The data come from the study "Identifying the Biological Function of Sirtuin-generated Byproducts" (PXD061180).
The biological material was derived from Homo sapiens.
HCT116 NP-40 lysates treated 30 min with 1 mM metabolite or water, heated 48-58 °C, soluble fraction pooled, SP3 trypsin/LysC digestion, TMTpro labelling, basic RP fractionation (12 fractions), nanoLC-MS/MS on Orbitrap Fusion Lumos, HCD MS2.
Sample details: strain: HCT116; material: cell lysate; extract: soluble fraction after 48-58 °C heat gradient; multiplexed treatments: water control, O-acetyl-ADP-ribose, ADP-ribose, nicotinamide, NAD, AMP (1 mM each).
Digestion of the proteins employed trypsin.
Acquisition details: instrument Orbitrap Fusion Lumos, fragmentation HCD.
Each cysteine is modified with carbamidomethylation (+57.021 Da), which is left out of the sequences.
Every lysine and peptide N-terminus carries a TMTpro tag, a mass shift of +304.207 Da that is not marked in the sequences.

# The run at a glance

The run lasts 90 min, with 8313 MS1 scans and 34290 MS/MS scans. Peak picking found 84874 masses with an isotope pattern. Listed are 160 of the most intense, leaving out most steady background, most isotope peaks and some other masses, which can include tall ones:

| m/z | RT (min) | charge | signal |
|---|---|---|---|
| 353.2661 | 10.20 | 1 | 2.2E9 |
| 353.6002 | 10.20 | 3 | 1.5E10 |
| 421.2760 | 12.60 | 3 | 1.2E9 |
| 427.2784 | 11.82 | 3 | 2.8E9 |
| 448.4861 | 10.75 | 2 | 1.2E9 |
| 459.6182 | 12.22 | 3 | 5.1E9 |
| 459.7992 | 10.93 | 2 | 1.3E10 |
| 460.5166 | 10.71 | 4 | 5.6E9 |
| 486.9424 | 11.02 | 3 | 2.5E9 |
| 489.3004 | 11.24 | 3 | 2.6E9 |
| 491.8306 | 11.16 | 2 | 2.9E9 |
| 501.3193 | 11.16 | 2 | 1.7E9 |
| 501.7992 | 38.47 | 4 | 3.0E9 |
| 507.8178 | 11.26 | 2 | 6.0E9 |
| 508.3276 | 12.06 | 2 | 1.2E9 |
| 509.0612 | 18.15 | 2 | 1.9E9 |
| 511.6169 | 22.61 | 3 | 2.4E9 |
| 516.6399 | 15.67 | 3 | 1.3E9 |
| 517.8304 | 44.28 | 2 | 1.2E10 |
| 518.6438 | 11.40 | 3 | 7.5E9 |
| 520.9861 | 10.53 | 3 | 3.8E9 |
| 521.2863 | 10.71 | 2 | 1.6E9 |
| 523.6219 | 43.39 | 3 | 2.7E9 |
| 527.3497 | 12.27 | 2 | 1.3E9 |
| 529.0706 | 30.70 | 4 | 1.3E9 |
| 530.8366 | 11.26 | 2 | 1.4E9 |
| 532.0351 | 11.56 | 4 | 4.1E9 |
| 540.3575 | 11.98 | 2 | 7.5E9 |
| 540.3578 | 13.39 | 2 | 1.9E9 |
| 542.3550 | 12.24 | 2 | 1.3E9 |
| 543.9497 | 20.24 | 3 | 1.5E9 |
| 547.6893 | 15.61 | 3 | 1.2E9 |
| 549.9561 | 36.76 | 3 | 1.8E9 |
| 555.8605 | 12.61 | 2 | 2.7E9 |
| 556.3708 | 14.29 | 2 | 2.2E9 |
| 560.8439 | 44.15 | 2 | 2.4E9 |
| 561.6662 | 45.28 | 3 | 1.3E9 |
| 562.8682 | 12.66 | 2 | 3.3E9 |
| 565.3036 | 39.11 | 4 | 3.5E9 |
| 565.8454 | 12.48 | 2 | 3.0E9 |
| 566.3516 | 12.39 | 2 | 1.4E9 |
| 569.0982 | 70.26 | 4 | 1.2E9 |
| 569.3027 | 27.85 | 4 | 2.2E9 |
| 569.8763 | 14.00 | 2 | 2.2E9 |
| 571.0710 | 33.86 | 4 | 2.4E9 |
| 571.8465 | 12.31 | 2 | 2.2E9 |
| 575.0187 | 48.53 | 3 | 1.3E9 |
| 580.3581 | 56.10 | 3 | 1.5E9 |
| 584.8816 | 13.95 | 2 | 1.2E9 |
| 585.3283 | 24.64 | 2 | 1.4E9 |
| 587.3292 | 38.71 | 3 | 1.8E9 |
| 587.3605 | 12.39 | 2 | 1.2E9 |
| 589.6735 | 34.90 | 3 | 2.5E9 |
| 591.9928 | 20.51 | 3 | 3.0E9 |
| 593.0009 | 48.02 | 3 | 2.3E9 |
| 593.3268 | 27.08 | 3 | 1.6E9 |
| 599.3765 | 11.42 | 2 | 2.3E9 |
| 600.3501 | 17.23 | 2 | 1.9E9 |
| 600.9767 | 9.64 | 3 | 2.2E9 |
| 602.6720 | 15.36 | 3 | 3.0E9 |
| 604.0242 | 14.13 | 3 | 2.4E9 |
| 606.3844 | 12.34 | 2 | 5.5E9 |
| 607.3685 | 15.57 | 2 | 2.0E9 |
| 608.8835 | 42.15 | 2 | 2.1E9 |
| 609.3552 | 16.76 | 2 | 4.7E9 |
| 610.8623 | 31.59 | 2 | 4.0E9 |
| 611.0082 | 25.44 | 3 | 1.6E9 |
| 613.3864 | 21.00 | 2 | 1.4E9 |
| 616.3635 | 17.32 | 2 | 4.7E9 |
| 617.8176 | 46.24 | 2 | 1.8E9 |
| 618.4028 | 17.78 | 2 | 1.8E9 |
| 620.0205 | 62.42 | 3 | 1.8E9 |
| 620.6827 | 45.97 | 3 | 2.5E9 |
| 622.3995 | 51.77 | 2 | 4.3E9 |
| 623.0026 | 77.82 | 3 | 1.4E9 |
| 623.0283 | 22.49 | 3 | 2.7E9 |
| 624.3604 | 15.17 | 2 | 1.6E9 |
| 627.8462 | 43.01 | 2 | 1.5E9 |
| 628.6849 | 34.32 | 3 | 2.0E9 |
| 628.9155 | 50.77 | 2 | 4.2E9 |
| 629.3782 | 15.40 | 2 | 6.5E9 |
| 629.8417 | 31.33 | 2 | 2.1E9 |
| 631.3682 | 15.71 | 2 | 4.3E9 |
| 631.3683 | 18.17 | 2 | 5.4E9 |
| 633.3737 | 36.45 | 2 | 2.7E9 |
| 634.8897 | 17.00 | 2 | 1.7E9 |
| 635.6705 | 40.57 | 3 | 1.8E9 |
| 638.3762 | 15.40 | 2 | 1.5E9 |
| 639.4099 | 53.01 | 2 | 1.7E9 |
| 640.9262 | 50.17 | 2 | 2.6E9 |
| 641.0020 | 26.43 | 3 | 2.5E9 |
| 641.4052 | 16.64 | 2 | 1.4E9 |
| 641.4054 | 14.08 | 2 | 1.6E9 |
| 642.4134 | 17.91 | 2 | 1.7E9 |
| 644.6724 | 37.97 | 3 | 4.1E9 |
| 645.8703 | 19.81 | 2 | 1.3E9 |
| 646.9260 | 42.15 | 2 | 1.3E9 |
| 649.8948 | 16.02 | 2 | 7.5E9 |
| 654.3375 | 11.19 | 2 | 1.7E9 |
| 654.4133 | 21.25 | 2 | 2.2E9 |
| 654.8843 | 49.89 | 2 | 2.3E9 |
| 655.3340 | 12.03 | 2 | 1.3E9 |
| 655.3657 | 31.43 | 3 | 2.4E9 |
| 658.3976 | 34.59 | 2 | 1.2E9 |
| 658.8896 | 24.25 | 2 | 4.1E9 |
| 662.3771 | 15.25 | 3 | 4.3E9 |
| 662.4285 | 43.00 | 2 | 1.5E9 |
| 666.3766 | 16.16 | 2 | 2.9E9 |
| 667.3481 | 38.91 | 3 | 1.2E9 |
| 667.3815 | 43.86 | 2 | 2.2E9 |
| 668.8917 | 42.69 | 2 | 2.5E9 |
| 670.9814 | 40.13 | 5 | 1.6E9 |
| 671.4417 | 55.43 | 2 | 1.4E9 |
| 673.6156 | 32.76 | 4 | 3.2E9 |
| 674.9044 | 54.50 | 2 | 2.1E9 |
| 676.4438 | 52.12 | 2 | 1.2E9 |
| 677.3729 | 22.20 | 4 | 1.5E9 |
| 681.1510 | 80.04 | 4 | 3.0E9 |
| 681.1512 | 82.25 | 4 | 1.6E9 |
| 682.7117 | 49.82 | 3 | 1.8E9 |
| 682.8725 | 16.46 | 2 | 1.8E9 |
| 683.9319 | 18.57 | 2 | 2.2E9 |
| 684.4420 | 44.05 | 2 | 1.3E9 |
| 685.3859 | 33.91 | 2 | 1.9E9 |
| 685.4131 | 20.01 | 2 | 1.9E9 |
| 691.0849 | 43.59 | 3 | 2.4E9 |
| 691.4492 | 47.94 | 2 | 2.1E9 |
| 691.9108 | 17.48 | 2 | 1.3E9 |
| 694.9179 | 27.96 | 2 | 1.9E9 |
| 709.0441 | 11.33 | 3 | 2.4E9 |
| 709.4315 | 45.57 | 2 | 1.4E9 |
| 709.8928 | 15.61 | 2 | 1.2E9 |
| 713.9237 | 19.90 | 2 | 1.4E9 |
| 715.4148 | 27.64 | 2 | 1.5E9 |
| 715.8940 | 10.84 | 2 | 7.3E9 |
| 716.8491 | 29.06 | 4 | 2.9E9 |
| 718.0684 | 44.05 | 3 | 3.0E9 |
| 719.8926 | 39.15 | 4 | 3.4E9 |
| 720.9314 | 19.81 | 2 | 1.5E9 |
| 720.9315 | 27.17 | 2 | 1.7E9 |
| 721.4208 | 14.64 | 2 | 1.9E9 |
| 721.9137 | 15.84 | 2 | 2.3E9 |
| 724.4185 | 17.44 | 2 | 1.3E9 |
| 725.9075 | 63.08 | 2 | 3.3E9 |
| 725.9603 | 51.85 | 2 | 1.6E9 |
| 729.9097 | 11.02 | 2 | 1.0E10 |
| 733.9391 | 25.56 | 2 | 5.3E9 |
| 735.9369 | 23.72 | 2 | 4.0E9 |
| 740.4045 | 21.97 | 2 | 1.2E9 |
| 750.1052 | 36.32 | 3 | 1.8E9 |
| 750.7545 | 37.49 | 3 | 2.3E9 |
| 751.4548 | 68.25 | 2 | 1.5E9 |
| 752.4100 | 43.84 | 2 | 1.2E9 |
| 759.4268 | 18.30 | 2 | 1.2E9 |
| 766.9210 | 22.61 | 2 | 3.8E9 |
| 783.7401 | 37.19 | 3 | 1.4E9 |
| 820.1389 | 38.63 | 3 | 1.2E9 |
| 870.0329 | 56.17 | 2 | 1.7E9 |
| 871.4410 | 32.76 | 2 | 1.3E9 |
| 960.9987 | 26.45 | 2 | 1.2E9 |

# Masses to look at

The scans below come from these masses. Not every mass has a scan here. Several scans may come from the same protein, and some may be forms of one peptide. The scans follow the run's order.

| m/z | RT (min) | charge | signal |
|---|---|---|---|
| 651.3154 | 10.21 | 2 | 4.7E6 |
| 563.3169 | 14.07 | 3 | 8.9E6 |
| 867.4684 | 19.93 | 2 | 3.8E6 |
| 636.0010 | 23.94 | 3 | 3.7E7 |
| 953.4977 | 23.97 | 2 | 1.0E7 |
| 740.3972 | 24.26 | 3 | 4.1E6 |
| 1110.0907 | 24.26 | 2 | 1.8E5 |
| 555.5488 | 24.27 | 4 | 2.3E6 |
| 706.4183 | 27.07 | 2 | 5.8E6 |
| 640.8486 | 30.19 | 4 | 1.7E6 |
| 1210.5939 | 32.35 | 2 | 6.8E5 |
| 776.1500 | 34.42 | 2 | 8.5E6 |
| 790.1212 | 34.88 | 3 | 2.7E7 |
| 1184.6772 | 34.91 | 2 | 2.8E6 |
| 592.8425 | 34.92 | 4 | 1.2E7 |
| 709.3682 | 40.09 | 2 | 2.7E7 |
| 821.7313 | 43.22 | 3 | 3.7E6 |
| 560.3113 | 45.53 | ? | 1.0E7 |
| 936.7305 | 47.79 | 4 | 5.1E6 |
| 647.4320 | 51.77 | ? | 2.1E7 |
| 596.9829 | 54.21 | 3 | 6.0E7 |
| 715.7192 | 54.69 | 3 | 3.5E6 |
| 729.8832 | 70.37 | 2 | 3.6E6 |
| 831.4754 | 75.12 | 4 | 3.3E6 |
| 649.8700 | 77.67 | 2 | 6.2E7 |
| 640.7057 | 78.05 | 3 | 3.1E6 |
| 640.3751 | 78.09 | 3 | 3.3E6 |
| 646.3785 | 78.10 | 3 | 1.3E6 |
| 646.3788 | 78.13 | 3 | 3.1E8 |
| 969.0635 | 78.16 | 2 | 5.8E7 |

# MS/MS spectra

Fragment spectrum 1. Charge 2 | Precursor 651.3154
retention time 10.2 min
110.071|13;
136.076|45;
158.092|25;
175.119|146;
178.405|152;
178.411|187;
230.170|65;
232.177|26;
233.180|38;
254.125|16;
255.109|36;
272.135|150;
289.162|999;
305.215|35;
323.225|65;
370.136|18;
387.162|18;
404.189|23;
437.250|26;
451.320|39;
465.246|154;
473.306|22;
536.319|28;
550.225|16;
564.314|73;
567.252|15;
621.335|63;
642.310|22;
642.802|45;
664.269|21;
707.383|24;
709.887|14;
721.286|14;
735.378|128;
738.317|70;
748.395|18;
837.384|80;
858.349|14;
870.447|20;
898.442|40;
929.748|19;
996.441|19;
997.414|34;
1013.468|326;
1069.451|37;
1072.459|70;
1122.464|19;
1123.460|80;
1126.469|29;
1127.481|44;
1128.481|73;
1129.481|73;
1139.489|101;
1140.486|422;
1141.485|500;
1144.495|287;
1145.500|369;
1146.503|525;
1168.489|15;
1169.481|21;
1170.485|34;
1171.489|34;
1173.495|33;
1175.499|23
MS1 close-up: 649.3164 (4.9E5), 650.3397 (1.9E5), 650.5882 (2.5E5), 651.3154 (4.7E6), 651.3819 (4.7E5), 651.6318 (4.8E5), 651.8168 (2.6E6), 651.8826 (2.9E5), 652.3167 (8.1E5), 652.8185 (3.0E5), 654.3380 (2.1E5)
ID: CVGNYDNR
Confidence in the match: 99%
Lower-ranked matches: -
Assigned peaks: 136.076 = Imm-Y, 158.092 = y1-NH3, 175.119 = y1, 272.135 = y2-NH3, 289.162 = y2, 305.215 = intact tag, 387.162 = y3-NH3, 404.189 = y3, 437.250 = a1, 465.246 = b1, 536.319 = a2, 550.225 = y4-NH3, 564.314 = b2, 567.252 = y4, 621.335 = b3, 642.310 = precursor-H2O++, 642.802 = precursor-NH3++, 664.269 = y5-NH3, 707.383 = a4, 721.286 = y6-NH3, 735.378 = b4, 738.317 = y6, 837.384 = y7, 870.447 = a5, 898.442 = b5, 996.441 = b6-NH3, 1013.468 = b6

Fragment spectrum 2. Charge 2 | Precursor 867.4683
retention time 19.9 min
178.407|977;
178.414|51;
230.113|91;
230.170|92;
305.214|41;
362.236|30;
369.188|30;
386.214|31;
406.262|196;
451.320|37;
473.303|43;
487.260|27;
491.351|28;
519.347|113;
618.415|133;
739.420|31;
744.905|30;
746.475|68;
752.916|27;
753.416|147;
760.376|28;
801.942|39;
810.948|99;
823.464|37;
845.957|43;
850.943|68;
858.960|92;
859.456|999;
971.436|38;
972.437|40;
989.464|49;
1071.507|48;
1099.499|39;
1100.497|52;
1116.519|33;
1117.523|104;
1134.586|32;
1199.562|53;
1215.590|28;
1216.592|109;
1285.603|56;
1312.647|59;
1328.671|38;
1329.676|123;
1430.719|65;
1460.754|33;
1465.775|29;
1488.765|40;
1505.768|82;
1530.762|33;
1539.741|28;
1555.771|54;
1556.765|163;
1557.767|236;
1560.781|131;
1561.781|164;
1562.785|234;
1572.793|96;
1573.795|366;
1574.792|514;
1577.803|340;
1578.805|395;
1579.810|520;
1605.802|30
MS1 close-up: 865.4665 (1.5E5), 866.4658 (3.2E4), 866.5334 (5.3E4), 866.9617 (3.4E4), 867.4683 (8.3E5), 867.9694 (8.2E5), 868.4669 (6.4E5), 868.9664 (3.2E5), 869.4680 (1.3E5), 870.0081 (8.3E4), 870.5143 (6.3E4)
ID: TLVQNNCLTRPN
Confidence in the match: 90%
Lower-ranked matches: -
Assigned peaks: 230.113 = y2, 305.214 = intact tag, 369.188 = y3-NH3, 386.214 = y3, 406.262 = b1, 487.260 = y4, 491.351 = a2, 519.347 = b2, 618.415 = b3, 746.475 = b4, 752.916 = b10++, 760.376 = y6, 858.960 = precursor-NH3++, 971.436 = y8-NH3, 972.437 = y8-NH3 13C, 1099.499 = y9-NH3, 1100.497 = y9-NH3 13C, 1116.519 = y9, 1134.586 = b7, 1215.590 = y10, 1328.671 = y11

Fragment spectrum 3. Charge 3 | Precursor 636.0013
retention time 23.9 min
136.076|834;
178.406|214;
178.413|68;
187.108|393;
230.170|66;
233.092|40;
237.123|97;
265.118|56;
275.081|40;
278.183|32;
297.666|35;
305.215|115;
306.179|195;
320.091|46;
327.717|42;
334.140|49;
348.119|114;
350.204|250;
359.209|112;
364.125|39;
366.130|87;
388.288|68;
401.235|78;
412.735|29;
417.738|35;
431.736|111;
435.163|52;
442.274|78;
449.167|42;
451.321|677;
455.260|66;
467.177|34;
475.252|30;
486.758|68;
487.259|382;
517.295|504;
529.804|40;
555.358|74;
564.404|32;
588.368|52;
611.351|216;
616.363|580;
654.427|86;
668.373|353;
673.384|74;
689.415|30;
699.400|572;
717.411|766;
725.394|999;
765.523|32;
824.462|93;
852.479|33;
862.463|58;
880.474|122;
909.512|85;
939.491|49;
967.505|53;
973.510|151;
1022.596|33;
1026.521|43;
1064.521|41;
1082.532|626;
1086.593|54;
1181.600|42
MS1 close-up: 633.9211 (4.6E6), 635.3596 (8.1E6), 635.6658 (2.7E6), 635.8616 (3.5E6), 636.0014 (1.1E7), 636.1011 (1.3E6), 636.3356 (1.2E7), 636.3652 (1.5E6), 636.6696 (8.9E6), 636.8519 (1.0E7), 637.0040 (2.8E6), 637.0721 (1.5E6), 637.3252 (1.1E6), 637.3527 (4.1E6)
ID: PDVTYSDVGGCK
Confidence in the match: 99%
Lower-ranked matches: -
Assigned peaks: 136.076 = Imm-Y, 237.123 = int TY-CO, 265.118 = int TY, 275.081 = int GGC, 297.666 = y2-NH3++, 305.215 = intact tag, 306.179 = y2++, 348.119 = int YSD-H2O, 366.130 = int YSD, 412.735 = y5++, 451.321 = y1, 467.177 = int TYSD, 517.295 = b2, 588.368 = a3, 611.351 = y2, 616.363 = b3, 668.373 = y3, 689.415 = a4, 699.400 = b4-H2O, 717.411 = b4, 725.394 = y4, 824.462 = y5, 852.479 = a5, 862.463 = b5-H2O, 880.474 = b5, 939.491 = y6, 967.505 = b6, 1026.521 = y7, 1064.521 = b7-H2O, 1082.532 = b7, 1181.600 = b8

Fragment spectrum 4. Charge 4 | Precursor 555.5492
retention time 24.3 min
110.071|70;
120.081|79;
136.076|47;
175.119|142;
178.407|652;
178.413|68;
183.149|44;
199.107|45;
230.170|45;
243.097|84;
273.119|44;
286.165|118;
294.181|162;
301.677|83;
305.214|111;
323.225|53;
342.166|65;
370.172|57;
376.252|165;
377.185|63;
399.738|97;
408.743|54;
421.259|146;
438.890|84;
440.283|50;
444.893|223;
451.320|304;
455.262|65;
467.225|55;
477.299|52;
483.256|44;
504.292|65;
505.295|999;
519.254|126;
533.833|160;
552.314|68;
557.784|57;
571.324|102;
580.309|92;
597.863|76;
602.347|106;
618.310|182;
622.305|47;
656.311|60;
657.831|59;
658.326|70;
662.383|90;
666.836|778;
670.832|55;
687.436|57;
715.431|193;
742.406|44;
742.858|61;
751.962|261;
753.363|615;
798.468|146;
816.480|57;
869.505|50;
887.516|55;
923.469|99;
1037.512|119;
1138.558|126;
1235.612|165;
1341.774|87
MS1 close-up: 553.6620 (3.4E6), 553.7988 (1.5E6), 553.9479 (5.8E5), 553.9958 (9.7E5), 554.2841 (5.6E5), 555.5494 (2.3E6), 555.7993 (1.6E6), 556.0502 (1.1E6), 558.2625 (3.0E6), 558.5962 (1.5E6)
ID: AEPLTAPPTNGLPHTQDR
Confidence in the match: 99%
Lower-ranked matches: -
Assigned peaks: 110.071 = Imm-H, 175.119 = y1, 199.107 = int PT, 273.119 = y2-NH3, 305.214 = intact tag, 370.172 = int PTNG, 376.252 = b1, 377.185 = y6++, 444.893 = y12+++, 467.225 = int PPTNG, 477.299 = a2, 483.256 = int PTNGL, 505.295 = b2, 519.254 = y4, 580.309 = int PPTNGL, 602.347 = b3, 618.310 = y11++, 656.311 = y5, 657.831 = y12-H2O++, 658.326 = y12-NH3++, 666.836 = y12++, 687.436 = a4, 715.431 = b4, 753.363 = y6, 798.468 = b5-H2O, 816.480 = b5, 869.505 = b6-H2O, 887.516 = b6, 923.469 = y8, 1037.512 = y9, 1138.558 = y10, 1235.612 = y11

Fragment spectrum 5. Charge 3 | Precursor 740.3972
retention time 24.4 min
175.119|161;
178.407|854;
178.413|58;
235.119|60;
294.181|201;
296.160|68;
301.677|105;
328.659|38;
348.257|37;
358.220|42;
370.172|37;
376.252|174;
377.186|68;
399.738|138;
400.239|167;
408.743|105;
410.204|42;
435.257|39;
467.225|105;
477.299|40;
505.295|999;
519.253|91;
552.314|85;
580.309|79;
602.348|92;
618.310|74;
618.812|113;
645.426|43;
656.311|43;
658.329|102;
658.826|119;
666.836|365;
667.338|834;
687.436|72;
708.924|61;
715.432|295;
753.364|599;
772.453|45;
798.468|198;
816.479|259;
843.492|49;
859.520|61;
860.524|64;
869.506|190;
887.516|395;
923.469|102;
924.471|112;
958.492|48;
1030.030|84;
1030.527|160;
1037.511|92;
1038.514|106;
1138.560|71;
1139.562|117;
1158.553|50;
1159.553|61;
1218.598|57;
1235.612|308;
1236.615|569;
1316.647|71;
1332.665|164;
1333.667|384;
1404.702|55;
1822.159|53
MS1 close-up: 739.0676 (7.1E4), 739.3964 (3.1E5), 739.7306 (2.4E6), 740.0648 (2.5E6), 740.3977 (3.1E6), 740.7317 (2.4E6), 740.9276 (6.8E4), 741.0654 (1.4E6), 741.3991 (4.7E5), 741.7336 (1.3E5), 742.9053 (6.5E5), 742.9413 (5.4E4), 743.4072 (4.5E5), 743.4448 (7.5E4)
The same neutral mass as scan 4, in a different charge state and at about the same time. Shared peaks include scan 4's y6, y6++, y8, y9, y10, y11, y11++ and y12++.
ID: AEPLTAPPTNGLPHTQDR
Confidence in the match: 99%
Lower-ranked matches: -
Assigned peaks: 175.119 = y1, 235.119 = int PH, 296.160 = int PPT, 328.659 = y5++, 348.257 = a1, 370.172 = int PTNG, 376.252 = b1, 377.186 = y6++, 410.204 = int PPTN, 467.225 = int PPTNG, 477.299 = a2, 505.295 = b2, 519.253 = y4, 580.309 = int PPTNGL, 602.348 = b3, 618.310 = y11++, 656.311 = y5, 658.329 = y12-NH3++, 658.826 = y12-NH3++ 13C, 666.836 = y12++, 687.436 = a4, 715.432 = b4, 753.364 = y6, 798.468 = b5-H2O, 816.479 = b5, 859.520 = a6, 860.524 = a6 13C, 869.506 = b6-H2O, 887.516 = b6, 923.469 = y8, 924.471 = y8 13C, 1037.511 = y9, 1038.514 = y9 13C, 1138.560 = y10, 1235.612 = y11, 1332.665 = y12

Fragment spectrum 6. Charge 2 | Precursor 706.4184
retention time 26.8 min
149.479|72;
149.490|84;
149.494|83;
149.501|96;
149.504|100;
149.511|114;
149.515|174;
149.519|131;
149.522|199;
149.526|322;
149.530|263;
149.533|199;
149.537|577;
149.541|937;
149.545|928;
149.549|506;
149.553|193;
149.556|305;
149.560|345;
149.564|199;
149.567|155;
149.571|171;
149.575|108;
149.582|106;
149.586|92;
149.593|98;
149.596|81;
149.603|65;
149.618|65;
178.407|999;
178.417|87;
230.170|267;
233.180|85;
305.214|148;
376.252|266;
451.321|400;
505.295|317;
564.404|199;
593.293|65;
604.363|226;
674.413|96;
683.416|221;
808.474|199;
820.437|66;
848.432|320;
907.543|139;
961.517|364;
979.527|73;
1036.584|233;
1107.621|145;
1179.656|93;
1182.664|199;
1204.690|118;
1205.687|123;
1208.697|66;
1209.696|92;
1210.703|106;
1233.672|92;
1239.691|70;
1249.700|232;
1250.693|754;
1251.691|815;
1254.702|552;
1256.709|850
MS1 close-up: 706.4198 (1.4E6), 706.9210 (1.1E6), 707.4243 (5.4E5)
ID: AEVEDLK
Confidence in the match: 90%
Lower-ranked matches: -
Assigned peaks: 305.214 = intact tag, 376.252 = b1, 451.321 = y1, 505.295 = b2, 564.404 = y2, 604.363 = b3, 808.474 = y4, 820.437 = a5, 848.432 = b5, 907.543 = y5, 961.517 = b6, 1036.584 = y6

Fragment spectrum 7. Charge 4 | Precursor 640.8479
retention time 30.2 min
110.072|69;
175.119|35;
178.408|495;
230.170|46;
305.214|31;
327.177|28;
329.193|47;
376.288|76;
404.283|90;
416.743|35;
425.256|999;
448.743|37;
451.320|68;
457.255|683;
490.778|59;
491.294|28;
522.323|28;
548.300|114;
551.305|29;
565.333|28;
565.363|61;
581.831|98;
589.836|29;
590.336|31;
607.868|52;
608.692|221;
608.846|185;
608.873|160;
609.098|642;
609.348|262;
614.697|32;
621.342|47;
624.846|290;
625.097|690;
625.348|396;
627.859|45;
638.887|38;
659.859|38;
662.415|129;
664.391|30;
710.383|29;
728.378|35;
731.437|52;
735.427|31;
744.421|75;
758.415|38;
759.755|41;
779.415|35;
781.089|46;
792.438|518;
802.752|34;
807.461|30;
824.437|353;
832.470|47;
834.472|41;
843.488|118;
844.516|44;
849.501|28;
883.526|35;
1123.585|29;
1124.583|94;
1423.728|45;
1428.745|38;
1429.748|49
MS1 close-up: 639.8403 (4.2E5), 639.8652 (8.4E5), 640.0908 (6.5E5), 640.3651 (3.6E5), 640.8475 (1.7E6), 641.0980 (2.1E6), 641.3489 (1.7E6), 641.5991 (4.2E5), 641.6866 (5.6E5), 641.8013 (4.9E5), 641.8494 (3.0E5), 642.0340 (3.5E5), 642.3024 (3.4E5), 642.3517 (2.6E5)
ID: VLM(ox)ATNRPDTLDPALM(ox)RPGR
Confidence in the match: 90%
Lower-ranked matches: -
Assigned peaks: 175.119 = y1, 305.214 = intact tag, 329.193 = y3, 376.288 = a1, 404.283 = b1, 425.256 = y8-CH4SO++, 448.743 = y8-NH3++, 457.255 = y8++, 624.846 = precursor-CH4SO++++, 625.097 = precursor-CH4SO++++ 13C, 625.348 = precursor-CH4SO++++ 13C2, 659.859 = b9++, 710.383 = b10++, 758.415 = b11-NH3++, 824.437 = b12++, 849.501 = y8-CH4SO, 1124.583 = y10-NH3

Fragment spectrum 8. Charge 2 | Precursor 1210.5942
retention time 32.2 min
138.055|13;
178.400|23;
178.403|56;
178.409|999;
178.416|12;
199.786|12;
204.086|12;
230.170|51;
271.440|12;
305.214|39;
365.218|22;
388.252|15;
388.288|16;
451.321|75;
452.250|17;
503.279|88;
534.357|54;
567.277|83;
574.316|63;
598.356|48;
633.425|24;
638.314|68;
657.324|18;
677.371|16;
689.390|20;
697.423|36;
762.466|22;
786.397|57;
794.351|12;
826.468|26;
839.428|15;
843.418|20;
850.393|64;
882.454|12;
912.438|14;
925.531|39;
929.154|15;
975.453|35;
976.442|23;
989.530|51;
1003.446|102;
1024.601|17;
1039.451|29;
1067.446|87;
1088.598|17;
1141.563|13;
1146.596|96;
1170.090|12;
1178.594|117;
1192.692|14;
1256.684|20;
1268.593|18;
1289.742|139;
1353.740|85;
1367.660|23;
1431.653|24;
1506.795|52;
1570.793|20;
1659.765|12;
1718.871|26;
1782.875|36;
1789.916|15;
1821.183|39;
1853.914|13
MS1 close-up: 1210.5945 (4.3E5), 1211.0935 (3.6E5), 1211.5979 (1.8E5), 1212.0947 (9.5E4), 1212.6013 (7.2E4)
ID: M(ox)DAPDGCPPAVYEVM(ox)K
Confidence in the match: 99%
Lower-ranked matches: -
Assigned peaks: 305.214 = intact tag, 365.218 = int PPAV, 451.321 = y1, 452.250 = b1, 503.279 = b2-CH4SO, 534.357 = y2-CH4SO, 567.277 = b2, 574.316 = b3-CH4SO, 598.356 = y2, 633.425 = y3-CH4SO, 638.314 = b3, 657.324 = int PPAVYE, 677.371 = y9++, 697.423 = y3, 762.466 = y4-CH4SO, 786.397 = b5-CH4SO, 826.468 = y4, 843.418 = y12++, 850.393 = b5, 925.531 = y5-CH4SO, 989.530 = y5, 1003.446 = b7-CH4SO, 1024.601 = y6-CH4SO, 1039.451 = a7, 1067.446 = b7, 1088.598 = y6, 1178.594 = precursor-CH4SO++, 1192.692 = y8-CH4SO, 1256.684 = y8, 1268.593 = b10-CH4SO, 1289.742 = y9-CH4SO, 1353.740 = y9, 1367.660 = b11-CH4SO, 1431.653 = b11, 1506.795 = y11-CH4SO, 1570.793 = y11, 1659.765 = b13-CH4SO, 1718.871 = y13-CH4SO, 1782.875 = y13, 1789.916 = y14-CH4SO, 1853.914 = y14

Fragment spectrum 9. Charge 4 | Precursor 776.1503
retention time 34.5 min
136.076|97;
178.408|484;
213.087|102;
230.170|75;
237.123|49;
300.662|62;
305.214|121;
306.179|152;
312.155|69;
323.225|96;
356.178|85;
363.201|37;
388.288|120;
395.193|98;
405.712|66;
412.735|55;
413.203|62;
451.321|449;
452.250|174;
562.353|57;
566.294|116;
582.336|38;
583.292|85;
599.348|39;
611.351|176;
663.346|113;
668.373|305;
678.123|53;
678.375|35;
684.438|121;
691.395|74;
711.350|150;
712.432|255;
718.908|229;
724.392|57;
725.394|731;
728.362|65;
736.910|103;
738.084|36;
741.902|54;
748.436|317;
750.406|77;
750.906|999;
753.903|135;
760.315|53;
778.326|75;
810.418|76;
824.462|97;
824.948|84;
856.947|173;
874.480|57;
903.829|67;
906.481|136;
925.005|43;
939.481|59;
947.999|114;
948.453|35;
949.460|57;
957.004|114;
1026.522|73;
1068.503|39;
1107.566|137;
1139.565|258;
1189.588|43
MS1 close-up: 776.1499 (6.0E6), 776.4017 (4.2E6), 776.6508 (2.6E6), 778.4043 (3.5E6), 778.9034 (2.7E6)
Relative to scan 3, this peptide measures about 1195.59 Da heavier. The peaks in common include scan 3's y2, y2++, y3, y4, y5, y5++, y6 and y7.
ID: M(ox)MQVEEKPDVTYSDVGGCK
Confidence in the match: 95%
Lower-ranked matches: -
Assigned peaks: 136.076 = Imm-Y, 213.087 = int PD, 305.214 = intact tag, 306.179 = y2++, 312.155 = int PDV, 363.201 = y4++, 412.735 = y5++, 413.203 = int PDVT, 451.321 = y1, 452.250 = b1, 562.353 = int EK, 583.292 = b2, 611.351 = y2, 668.373 = y3, 691.395 = int EEK, 711.350 = b3, 725.394 = y4, 741.902 = b7-H2O++, 750.906 = b7++, 810.418 = b4, 824.462 = y5, 856.947 = b9++, 906.481 = b10++, 939.481 = y6, 947.999 = b11-H2O++, 957.004 = b11++, 1026.522 = y7, 1068.503 = b6, 1139.565 = b14++, 1189.588 = y8

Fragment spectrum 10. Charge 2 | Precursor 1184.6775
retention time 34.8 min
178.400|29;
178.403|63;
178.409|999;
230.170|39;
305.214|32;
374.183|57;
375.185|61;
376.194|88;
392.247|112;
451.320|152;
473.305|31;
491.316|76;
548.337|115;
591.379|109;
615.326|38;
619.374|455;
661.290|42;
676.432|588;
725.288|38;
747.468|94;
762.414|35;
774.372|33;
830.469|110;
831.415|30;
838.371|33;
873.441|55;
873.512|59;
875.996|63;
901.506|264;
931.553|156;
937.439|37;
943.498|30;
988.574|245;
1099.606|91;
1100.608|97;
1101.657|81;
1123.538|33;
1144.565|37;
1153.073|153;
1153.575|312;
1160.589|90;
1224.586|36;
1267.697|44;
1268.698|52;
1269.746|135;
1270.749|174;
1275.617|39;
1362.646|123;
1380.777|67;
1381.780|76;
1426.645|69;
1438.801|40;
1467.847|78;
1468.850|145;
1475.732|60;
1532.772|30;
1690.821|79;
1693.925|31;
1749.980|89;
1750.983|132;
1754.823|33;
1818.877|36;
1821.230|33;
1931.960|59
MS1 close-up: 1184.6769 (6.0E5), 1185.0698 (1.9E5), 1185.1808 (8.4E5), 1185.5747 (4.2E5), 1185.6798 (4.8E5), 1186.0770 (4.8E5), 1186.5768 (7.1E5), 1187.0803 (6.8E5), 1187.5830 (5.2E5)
ID: SVGAPGGAPTPALGPSAPQK
Confidence in the match: 99%
Lower-ranked matches: -
Assigned peaks: 305.214 = intact tag, 392.247 = b1, 451.320 = y1, 473.305 = b2-H2O, 491.316 = b2, 548.337 = b3, 591.379 = a4, 619.374 = b4, 676.432 = y3, 747.468 = y4, 830.469 = b7, 873.512 = a8, 901.506 = b8, 931.553 = y6, 988.574 = y7, 1099.606 = b10, 1100.608 = b10 13C, 1101.657 = y8, 1267.697 = b12, 1268.698 = b12 13C, 1269.746 = y10, 1270.749 = y10 13C, 1380.777 = b13, 1381.780 = b13 13C, 1467.847 = y12, 1749.980 = y16, 1750.983 = y16 13C

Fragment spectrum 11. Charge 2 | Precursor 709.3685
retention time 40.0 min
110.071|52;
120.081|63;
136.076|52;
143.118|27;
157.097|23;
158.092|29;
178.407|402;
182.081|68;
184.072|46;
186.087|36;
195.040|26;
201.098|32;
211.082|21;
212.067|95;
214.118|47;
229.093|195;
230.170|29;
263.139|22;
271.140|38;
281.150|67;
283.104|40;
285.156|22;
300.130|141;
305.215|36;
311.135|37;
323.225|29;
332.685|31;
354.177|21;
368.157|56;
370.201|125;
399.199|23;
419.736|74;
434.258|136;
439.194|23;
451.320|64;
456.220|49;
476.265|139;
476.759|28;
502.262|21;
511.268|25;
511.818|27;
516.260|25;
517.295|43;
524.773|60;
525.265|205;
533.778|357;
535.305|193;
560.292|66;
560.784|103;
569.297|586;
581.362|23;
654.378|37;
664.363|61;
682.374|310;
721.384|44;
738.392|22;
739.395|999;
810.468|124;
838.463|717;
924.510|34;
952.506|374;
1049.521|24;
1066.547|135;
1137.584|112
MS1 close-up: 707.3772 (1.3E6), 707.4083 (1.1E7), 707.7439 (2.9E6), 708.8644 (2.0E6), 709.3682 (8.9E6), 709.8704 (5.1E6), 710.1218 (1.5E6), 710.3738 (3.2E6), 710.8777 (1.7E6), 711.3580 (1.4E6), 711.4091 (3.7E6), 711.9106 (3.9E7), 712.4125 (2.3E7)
ID: ETFGVNNAVY
Confidence in the match: 99%
Lower-ranked matches: -
Assigned peaks: 120.081 = Imm-F, 136.076 = Imm-Y, 157.097 = int GV, 158.092 = int NA-CO, 182.081 = y1, 186.087 = int NA, 201.098 = int NN-CO, 214.118 = int VN, 229.093 = int NN, 263.139 = y2-H2O, 271.140 = int GVN, 281.150 = y2, 285.156 = int NAV, 300.130 = int NNA, 305.215 = intact tag, 399.199 = int VNNA, 434.258 = b1, 517.295 = b2-H2O, 535.305 = b2, 654.378 = a3, 664.363 = b3-H2O, 682.374 = b3, 721.384 = b4-H2O, 739.395 = b4, 810.468 = a5, 838.463 = b5, 924.510 = a6, 952.506 = b6, 1049.521 = b7-NH3, 1066.547 = b7, 1137.584 = b8

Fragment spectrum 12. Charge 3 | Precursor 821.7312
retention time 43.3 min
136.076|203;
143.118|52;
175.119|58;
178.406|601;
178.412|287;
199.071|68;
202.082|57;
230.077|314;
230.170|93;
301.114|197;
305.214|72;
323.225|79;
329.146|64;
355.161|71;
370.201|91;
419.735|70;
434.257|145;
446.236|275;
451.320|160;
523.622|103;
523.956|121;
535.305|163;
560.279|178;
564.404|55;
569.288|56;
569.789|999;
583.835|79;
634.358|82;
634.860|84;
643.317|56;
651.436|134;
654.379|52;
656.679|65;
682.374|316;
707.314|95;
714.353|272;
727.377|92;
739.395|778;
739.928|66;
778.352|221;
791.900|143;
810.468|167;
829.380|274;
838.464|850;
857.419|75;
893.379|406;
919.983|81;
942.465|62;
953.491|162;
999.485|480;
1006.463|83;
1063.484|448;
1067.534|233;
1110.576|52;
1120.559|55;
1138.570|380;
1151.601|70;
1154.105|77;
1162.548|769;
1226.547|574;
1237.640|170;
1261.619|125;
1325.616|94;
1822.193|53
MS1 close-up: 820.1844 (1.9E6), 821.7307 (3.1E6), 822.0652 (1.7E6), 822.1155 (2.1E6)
Compared with scan 11, this peptide measures about 1045.45 Da heavier. Shared peaks include that scan's b1, b2, b3, b4 and b5.
ID: ETFGVN(deam)NAVYGIDAM(ox)NPSSR
Confidence in the match: 98%
Lower-ranked matches: -
Assigned peaks: 136.076 = Imm-Y, 175.119 = y1, 202.082 = int N(deam)N-CO, 230.077 = int N(deam)N, 301.114 = int N(deam)NA, 305.214 = intact tag, 329.146 = int VN(deam)N, 434.257 = b1, 446.236 = y4, 535.305 = b2, 560.279 = y5, 643.317 = y6-CH4SO, 654.379 = a3, 682.374 = b3, 707.314 = y6, 714.353 = y7-CH4SO, 739.395 = b4, 778.352 = y7, 810.468 = a5, 829.380 = y8-CH4SO, 838.464 = b5, 893.379 = y8, 942.465 = y9-CH4SO, 953.491 = b6, 999.485 = y10-CH4SO, 1006.463 = y9, 1063.484 = y10, 1067.534 = b7, 1110.576 = a8, 1120.559 = b8-H2O, 1138.570 = b8, 1162.548 = y11-CH4SO, 1226.547 = y11, 1237.640 = b9, 1261.619 = y12-CH4SO, 1325.616 = y12

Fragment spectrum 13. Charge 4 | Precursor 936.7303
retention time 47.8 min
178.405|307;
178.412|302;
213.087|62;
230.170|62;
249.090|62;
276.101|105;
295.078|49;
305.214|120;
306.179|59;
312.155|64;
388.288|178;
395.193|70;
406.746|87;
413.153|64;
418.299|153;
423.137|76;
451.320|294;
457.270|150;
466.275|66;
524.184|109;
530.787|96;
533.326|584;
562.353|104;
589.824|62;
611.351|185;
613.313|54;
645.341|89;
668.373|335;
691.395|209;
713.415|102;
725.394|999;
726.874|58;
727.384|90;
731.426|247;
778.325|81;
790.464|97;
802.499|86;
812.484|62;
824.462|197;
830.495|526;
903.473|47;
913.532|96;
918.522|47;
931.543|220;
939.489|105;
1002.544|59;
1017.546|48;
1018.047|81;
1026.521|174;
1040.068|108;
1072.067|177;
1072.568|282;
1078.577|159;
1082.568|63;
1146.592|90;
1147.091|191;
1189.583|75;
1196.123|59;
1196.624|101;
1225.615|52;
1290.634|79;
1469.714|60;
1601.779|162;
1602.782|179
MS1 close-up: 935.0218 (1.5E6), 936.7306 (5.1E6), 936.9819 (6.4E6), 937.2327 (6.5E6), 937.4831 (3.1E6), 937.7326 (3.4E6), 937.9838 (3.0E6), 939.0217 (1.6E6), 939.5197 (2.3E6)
Against scan 9, the neutral mass is about 642.32 Da heavier. Shared peaks include scan 9's y2, y2++, y3, y4, y5, y6, y7 and y8. Shifted by that mass, divided by the ion's charge: scan 9's b2 to 1225.615 (b8 here), b7++ to 1072.067 (b13++ here).
ID: IDPTVTM(ox)M(ox)QVEEKPDVTYSDVGGCK
Confidence in the match: 99%
Lower-ranked matches: -
Assigned peaks: 213.087 = int DP, 249.090 = int TM(ox), 276.101 = int M(ox)Q, 295.078 = int M(ox)M(ox), 305.214 = intact tag, 306.179 = y2++, 312.155 = int PDV, 418.299 = b1, 423.137 = int M(ox)M(ox)Q, 451.320 = y1, 524.184 = int TM(ox)M(ox)Q, 533.326 = b2, 562.353 = int EK, 611.351 = y2, 668.373 = y3, 691.395 = int EEK, 713.415 = b4-H2O, 725.394 = y4, 731.426 = b4, 790.464 = int VEEK, 802.499 = a5, 812.484 = b5-H2O, 824.462 = y5, 830.495 = b5, 913.532 = b6-H2O, 931.543 = b6, 939.489 = y6, 1017.546 = y13++, 1018.047 = y13++ 13C, 1026.521 = y7, 1072.067 = b13++, 1072.568 = b13++ 13C, 1078.577 = b7, 1146.592 = y15++, 1147.091 = y15++ 13C, 1189.583 = y8, 1196.123 = y16++, 1196.624 = y16++ 13C, 1225.615 = b8, 1290.634 = y9, 1601.779 = y12, 1602.782 = y12 13C

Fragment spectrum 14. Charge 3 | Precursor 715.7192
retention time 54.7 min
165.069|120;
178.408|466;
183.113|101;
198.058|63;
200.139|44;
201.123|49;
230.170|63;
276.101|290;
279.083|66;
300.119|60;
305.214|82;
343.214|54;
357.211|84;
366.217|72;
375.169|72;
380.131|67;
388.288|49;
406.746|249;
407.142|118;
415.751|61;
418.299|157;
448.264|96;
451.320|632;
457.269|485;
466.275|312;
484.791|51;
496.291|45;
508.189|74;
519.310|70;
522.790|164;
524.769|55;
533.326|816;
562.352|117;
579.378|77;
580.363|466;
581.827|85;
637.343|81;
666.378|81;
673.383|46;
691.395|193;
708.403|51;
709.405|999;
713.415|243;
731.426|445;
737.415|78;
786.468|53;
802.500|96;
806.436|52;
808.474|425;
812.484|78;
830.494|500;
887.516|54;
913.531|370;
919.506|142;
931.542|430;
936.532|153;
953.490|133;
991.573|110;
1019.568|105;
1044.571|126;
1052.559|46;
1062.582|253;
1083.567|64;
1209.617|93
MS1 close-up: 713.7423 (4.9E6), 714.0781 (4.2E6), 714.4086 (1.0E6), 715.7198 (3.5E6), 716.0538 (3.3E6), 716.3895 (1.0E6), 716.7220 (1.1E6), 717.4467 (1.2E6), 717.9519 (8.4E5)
Relative to scan 13, the neutral mass is about 1598.76 Da lighter. Shared peaks include that scan's b1, b2, b4, b5, b6 and y1.
ID: IDPTVTMM(ox)QVEEK
Confidence in the match: 99%
Lower-ranked matches: -
Assigned peaks: 183.113 = int TV-H2O, 201.123 = int TV, 276.101 = int M(ox)Q, 279.083 = int MM(ox), 305.214 = intact tag, 375.169 = int M(ox)QV, 380.131 = int TMM(ox), 407.142 = int MM(ox)Q, 418.299 = b1, 451.320 = y1, 508.189 = int TMM(ox)Q, 533.326 = b2, 562.352 = y2-H2O, 580.363 = y2, 691.395 = y3-H2O, 709.405 = y3, 713.415 = b4-H2O, 731.426 = b4, 802.500 = a5, 808.474 = y4, 812.484 = b5-H2O, 830.494 = b5, 913.531 = b6-H2O, 919.506 = y5-NH3, 931.542 = b6, 936.532 = y5, 1019.568 = y6-CH4SO, 1044.571 = b7-H2O, 1062.582 = b7, 1083.567 = y6, 1209.617 = b8

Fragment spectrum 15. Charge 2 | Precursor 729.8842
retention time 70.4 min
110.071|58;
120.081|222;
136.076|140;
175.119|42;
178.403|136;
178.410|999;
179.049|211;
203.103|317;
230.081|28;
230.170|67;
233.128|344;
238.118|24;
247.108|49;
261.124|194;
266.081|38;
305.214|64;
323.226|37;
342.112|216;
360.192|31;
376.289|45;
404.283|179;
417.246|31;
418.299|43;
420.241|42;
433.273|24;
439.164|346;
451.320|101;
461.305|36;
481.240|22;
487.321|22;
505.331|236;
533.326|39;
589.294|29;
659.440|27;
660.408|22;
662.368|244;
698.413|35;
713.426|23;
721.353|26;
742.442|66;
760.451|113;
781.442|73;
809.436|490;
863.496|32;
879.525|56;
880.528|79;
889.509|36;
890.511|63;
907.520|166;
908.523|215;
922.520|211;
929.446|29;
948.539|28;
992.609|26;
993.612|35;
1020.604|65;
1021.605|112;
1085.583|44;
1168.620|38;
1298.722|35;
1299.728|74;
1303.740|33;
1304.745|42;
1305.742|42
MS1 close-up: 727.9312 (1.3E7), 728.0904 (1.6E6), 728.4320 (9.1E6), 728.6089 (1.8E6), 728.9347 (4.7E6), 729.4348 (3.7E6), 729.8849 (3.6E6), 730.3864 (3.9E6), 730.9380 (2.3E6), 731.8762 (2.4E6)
ID: VTPGTFIPYC
Confidence in the match: 99%
Lower-ranked matches: -
Assigned peaks: 120.081 = Imm-F, 136.076 = Imm-Y, 179.049 = y1, 305.214 = intact tag, 342.112 = y2, 376.289 = a1, 404.283 = b1, 439.164 = y3, 487.321 = b2-H2O, 505.331 = b2, 742.442 = b5-H2O, 760.451 = b5, 879.525 = a6, 889.509 = b6-H2O, 907.520 = b6, 992.609 = a7, 1020.604 = b7

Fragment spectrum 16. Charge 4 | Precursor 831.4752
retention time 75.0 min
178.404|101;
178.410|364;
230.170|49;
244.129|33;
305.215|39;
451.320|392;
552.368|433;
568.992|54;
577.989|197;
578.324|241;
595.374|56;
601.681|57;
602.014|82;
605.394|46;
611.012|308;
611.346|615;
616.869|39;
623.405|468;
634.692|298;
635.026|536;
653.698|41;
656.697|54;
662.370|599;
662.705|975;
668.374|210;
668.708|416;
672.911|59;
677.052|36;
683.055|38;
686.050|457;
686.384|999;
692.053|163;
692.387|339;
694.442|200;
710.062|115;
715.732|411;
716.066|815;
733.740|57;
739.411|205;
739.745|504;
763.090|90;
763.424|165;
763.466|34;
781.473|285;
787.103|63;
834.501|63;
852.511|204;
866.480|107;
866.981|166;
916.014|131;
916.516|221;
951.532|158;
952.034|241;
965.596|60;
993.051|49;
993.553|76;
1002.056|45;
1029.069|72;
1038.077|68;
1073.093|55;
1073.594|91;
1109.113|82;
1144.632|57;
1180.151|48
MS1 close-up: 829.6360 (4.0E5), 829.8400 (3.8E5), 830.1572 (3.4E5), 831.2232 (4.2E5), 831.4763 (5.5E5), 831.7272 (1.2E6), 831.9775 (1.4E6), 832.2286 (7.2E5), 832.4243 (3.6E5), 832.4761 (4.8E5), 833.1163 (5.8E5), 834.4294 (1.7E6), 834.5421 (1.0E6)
ID: KVEHEISEGNVATAAAAALASAATK
Confidence in the match: 99%
Lower-ranked matches: -
Assigned peaks: 244.129 = int ATA, 305.215 = intact tag, 451.320 = y1, 552.368 = y2, 577.989 = b10+++, 578.324 = b10+++ 13C, 605.394 = y3-H2O, 611.012 = b11+++, 611.346 = b11+++ 13C, 623.405 = y3, 634.692 = b12+++, 635.026 = b12+++ 13C, 668.374 = b13+++, 668.708 = b13+++ 13C, 672.911 = b6++, 692.053 = b14+++, 692.387 = b14+++ 13C, 694.442 = y4, 715.732 = b15+++, 716.066 = b15+++ 13C, 739.411 = b16+++, 739.745 = b16+++ 13C, 763.090 = b17+++, 763.424 = b17+++ 13C, 763.466 = y5-H2O, 781.473 = y5, 834.501 = y6-H2O, 852.511 = y6, 866.480 = b10++, 866.981 = b10++ 13C, 916.014 = b11++, 916.516 = b11++ 13C, 951.532 = b12++, 952.034 = b12++ 13C, 965.596 = y7, 993.051 = b13-H2O++, 993.553 = b13-NH3++, 1002.056 = b13++, 1029.069 = b14-NH3++, 1038.077 = y20-NH3++, 1073.093 = b15++, 1073.594 = b15++ 13C

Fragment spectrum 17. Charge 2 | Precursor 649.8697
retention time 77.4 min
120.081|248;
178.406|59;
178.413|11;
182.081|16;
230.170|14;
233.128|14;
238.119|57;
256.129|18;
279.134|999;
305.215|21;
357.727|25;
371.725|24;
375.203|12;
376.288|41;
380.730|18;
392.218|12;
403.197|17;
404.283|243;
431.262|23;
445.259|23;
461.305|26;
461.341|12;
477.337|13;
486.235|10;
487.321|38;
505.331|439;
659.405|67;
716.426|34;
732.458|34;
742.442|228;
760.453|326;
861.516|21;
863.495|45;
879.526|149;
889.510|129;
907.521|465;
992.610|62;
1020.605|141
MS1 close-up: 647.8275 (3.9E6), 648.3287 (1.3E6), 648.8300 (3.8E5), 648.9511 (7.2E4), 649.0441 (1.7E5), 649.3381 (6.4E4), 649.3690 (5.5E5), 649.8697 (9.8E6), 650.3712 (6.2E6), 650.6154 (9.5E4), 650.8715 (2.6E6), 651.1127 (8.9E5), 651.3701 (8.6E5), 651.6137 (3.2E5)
Compared with scan 15, this peptide measures about 160.03 Da lighter. Shared peaks include that scan's b1, b2, b5, b6 and b7. Moved by the same mass: that scan's y2 to 182.081 (y1 here), y3 to 279.134 (y2 here).
ID: VTPGTFIPY
Confidence in the match: 99%
Lower-ranked matches: -
Assigned peaks: 120.081 = Imm-F, 182.081 = y1, 238.119 = int TPG-H2O, 256.129 = int TPG, 279.134 = y2, 305.215 = intact tag, 376.288 = a1, 392.218 = y3, 403.197 = int PGTF, 404.283 = b1, 477.337 = a2, 487.321 = b2-H2O, 505.331 = b2, 659.405 = b4, 732.458 = a5, 742.442 = b5-H2O, 760.453 = b5, 879.526 = a6, 889.510 = b6-H2O, 907.521 = b6, 992.610 = a7, 1020.605 = b7

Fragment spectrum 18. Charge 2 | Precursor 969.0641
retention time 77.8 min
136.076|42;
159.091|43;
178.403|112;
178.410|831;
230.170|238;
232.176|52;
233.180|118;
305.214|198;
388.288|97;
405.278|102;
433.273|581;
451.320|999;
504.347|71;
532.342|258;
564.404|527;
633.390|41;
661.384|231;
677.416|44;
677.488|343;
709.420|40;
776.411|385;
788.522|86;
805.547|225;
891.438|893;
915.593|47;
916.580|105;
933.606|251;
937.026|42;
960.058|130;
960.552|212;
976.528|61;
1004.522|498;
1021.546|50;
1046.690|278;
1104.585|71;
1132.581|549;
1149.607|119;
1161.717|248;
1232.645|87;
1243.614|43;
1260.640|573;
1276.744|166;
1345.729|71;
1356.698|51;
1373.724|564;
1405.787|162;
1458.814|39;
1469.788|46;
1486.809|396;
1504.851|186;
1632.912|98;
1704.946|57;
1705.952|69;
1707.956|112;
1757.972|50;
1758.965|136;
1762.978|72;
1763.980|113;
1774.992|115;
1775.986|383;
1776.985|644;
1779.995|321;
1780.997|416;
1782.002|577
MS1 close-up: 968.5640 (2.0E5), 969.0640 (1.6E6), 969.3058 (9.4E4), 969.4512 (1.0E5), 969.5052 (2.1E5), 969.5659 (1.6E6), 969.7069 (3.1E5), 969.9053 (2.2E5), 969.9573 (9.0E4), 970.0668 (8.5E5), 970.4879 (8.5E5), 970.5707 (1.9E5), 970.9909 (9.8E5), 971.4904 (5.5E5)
ID: QVEDDIQQLLK
Confidence in the match: 99%
Lower-ranked matches: -
Assigned peaks: 305.214 = intact tag, 405.278 = a1, 433.273 = b1, 451.320 = y1, 504.347 = a2, 532.342 = b2, 564.404 = y2, 633.390 = a3, 661.384 = b3, 677.488 = y3, 776.411 = b4, 788.522 = y4-NH3, 805.547 = y4, 891.438 = b5, 916.580 = y5-NH3, 933.606 = y5, 960.058 = precursor-H2O++, 960.552 = precursor-NH3++, 976.528 = a6, 1004.522 = b6, 1046.690 = y6, 1104.585 = a7, 1132.581 = b7, 1161.717 = y7, 1232.645 = a8, 1243.614 = b8-NH3, 1260.640 = b8, 1276.744 = y8, 1345.729 = a9, 1356.698 = b9-NH3, 1373.724 = b9, 1405.787 = y9, 1458.814 = a10, 1469.788 = b10-NH3, 1486.809 = b10, 1504.851 = y10

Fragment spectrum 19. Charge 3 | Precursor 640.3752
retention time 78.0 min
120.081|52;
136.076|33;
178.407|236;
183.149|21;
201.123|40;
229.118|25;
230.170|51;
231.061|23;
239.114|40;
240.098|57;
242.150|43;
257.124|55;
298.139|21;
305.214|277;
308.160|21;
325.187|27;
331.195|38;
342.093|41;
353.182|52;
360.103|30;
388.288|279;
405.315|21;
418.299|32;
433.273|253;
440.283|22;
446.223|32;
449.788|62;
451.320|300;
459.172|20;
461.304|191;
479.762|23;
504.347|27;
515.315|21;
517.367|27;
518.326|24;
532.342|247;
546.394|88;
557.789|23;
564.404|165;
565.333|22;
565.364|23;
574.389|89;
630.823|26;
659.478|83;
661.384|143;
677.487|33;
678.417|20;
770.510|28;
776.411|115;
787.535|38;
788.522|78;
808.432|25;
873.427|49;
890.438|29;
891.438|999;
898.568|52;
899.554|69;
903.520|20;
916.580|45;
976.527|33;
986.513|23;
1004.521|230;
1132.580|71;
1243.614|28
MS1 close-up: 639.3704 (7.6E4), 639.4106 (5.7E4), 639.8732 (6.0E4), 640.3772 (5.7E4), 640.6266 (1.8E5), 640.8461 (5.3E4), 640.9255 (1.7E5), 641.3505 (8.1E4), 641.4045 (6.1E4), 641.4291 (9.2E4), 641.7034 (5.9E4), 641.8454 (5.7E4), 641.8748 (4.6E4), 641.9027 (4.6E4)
ID: no reliable match

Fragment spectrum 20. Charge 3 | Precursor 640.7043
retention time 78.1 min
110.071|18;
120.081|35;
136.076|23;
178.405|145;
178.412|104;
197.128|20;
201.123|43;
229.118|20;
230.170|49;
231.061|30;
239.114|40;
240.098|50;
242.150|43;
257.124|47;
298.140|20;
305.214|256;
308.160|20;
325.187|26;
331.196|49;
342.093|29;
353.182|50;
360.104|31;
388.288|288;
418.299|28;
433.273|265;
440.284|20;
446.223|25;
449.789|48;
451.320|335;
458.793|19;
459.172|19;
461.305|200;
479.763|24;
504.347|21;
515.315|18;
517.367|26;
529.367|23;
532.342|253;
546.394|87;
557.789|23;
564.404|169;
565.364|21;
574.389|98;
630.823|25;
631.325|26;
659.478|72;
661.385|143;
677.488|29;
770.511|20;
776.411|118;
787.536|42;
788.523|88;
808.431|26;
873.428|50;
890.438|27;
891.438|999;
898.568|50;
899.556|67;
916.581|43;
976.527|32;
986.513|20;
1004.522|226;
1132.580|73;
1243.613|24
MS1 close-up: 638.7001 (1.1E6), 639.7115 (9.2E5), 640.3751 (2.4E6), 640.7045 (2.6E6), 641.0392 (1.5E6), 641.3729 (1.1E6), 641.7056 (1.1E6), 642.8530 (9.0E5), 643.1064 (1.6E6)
Against scan 18, this peptide measures about 17.02 Da lighter. Shared peaks include scan 18's b3, b4, b5, b6, b7, y1, y2 and y3. Shifted by that mass: that scan's b8 to 1243.613, y4 to 788.523, y5 to 916.581.
ID: QVEDDIQQ(-nh3)LLK
Confidence in the match: 85%
Lower-ranked matches: -
Assigned peaks: 201.123 = int VE-CO, 229.118 = int VE, 231.061 = int DD, 240.098 = int QQ(-nh3), 242.150 = int IQ, 305.214 = intact tag, 342.093 = int EDD-H2O, 353.182 = int IQQ(-nh3), 360.104 = int EDD, 433.273 = b1, 451.320 = y1, 458.793 = y5++, 459.172 = int VEDD, 504.347 = a2, 515.315 = b2-NH3, 532.342 = b2, 546.394 = y2-H2O, 564.404 = y2, 659.478 = y3-H2O, 661.385 = b3, 677.488 = y3, 770.511 = y4-H2O, 776.411 = b4, 788.523 = y4, 873.428 = b5-H2O, 891.438 = b5, 899.556 = y5-NH3, 916.581 = y5, 976.527 = a6, 986.513 = b6-H2O, 1004.522 = b6, 1132.580 = b7, 1243.613 = b8

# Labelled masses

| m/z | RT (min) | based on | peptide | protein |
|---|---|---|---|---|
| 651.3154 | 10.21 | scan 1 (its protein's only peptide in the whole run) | CVGNYDNR | PRKAR2B (rests on one peptide) |
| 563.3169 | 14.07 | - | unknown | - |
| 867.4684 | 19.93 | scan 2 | TLVQNNCLTRPN | SMARCC1 |
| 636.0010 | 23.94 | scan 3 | PDVTYSDVGGCK | PSMC2 |
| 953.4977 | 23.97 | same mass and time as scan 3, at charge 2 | PDVTYSDVGGCK | PSMC2 |
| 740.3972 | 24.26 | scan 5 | AEPLTAPPTNGLPHTQDR | NHSL3 |
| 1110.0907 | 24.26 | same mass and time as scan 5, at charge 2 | AEPLTAPPTNGLPHTQDR | NHSL3 |
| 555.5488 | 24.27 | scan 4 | AEPLTAPPTNGLPHTQDR | NHSL3 |
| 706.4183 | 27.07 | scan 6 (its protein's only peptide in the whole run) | AEVEDLK | CEP290 (rests on one peptide) |
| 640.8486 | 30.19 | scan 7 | VLM(ox)ATNRPDTLDPALM(ox)RPGR | PSMC2 |
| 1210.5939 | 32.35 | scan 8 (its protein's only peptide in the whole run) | M(ox)DAPDGCPPAVYEVM(ox)K | CSK (rests on one peptide) |
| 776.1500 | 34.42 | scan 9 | M(ox)MQVEEKPDVTYSDVGGCK | PSMC2 |
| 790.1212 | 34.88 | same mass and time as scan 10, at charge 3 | SVGAPGGAPTPALGPSAPQK | NHSL3 |
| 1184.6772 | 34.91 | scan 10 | SVGAPGGAPTPALGPSAPQK | NHSL3 |
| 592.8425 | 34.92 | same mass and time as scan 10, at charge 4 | SVGAPGGAPTPALGPSAPQK | NHSL3 |
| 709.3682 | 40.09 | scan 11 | ETFGVNNAVY | EIF3J |
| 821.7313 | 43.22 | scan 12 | ETFGVN(deam)NAVYGIDAM(ox)NPSSR | EIF3J |
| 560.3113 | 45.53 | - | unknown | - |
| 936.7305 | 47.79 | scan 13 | IDPTVTM(ox)M(ox)QVEEKPDVTYSDVGGCK | PSMC2 |
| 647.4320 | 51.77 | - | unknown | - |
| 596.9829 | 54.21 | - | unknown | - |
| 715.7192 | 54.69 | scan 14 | IDPTVTMM(ox)QVEEK | PSMC2 |
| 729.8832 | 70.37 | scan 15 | VTPGTFIPYC | SPAG9 |
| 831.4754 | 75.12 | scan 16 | KVEHEISEGNVATAAAAALASAATK | SMARCC1 |
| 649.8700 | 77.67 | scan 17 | VTPGTFIPY | SPAG9 |
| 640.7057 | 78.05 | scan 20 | QVEDDIQQ(-nh3)LLK | PSMC2 |
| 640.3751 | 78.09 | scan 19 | unknown | - |
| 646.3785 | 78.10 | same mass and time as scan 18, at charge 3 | QVEDDIQQLLK | PSMC2 |
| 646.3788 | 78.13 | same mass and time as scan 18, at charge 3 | QVEDDIQQLLK | PSMC2 |
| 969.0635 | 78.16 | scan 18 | QVEDDIQQLLK | PSMC2 |

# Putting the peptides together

- Scans 2 and 16: 2 peptides of SWI/SNF complex subunit SMARCC1 (SMARCC1, Q92922). These scans cover residues 158-169 and 856-880 of its 1105 residues.
- Scans 3, 7, 9, 13, 14, 18 and 20: 6 peptides of 26S proteasome regulatory subunit 7 (PSMC2, P35998). These scans cover residues 47-57, 157-181 and 317-336 of its 433 residues.
- Scans 4, 5 and 10: 2 peptides of NHS-like protein 3 (NHSL3, Q9P206). These scans cover residues 832-851 and 985-1002 of its 1035 residues.
- Scans 11 and 12: 2 peptides of Eukaryotic translation initiation factor 3 subunit J (EIF3J, O75822). These scans cover residues 134-153 of its 258 residues.
- Scans 15 and 17: 2 peptides of C-Jun-amino-terminal kinase-interacting protein 4 (SPAG9, O60271). These scans cover residues 1201-1210 of its 1321 residues.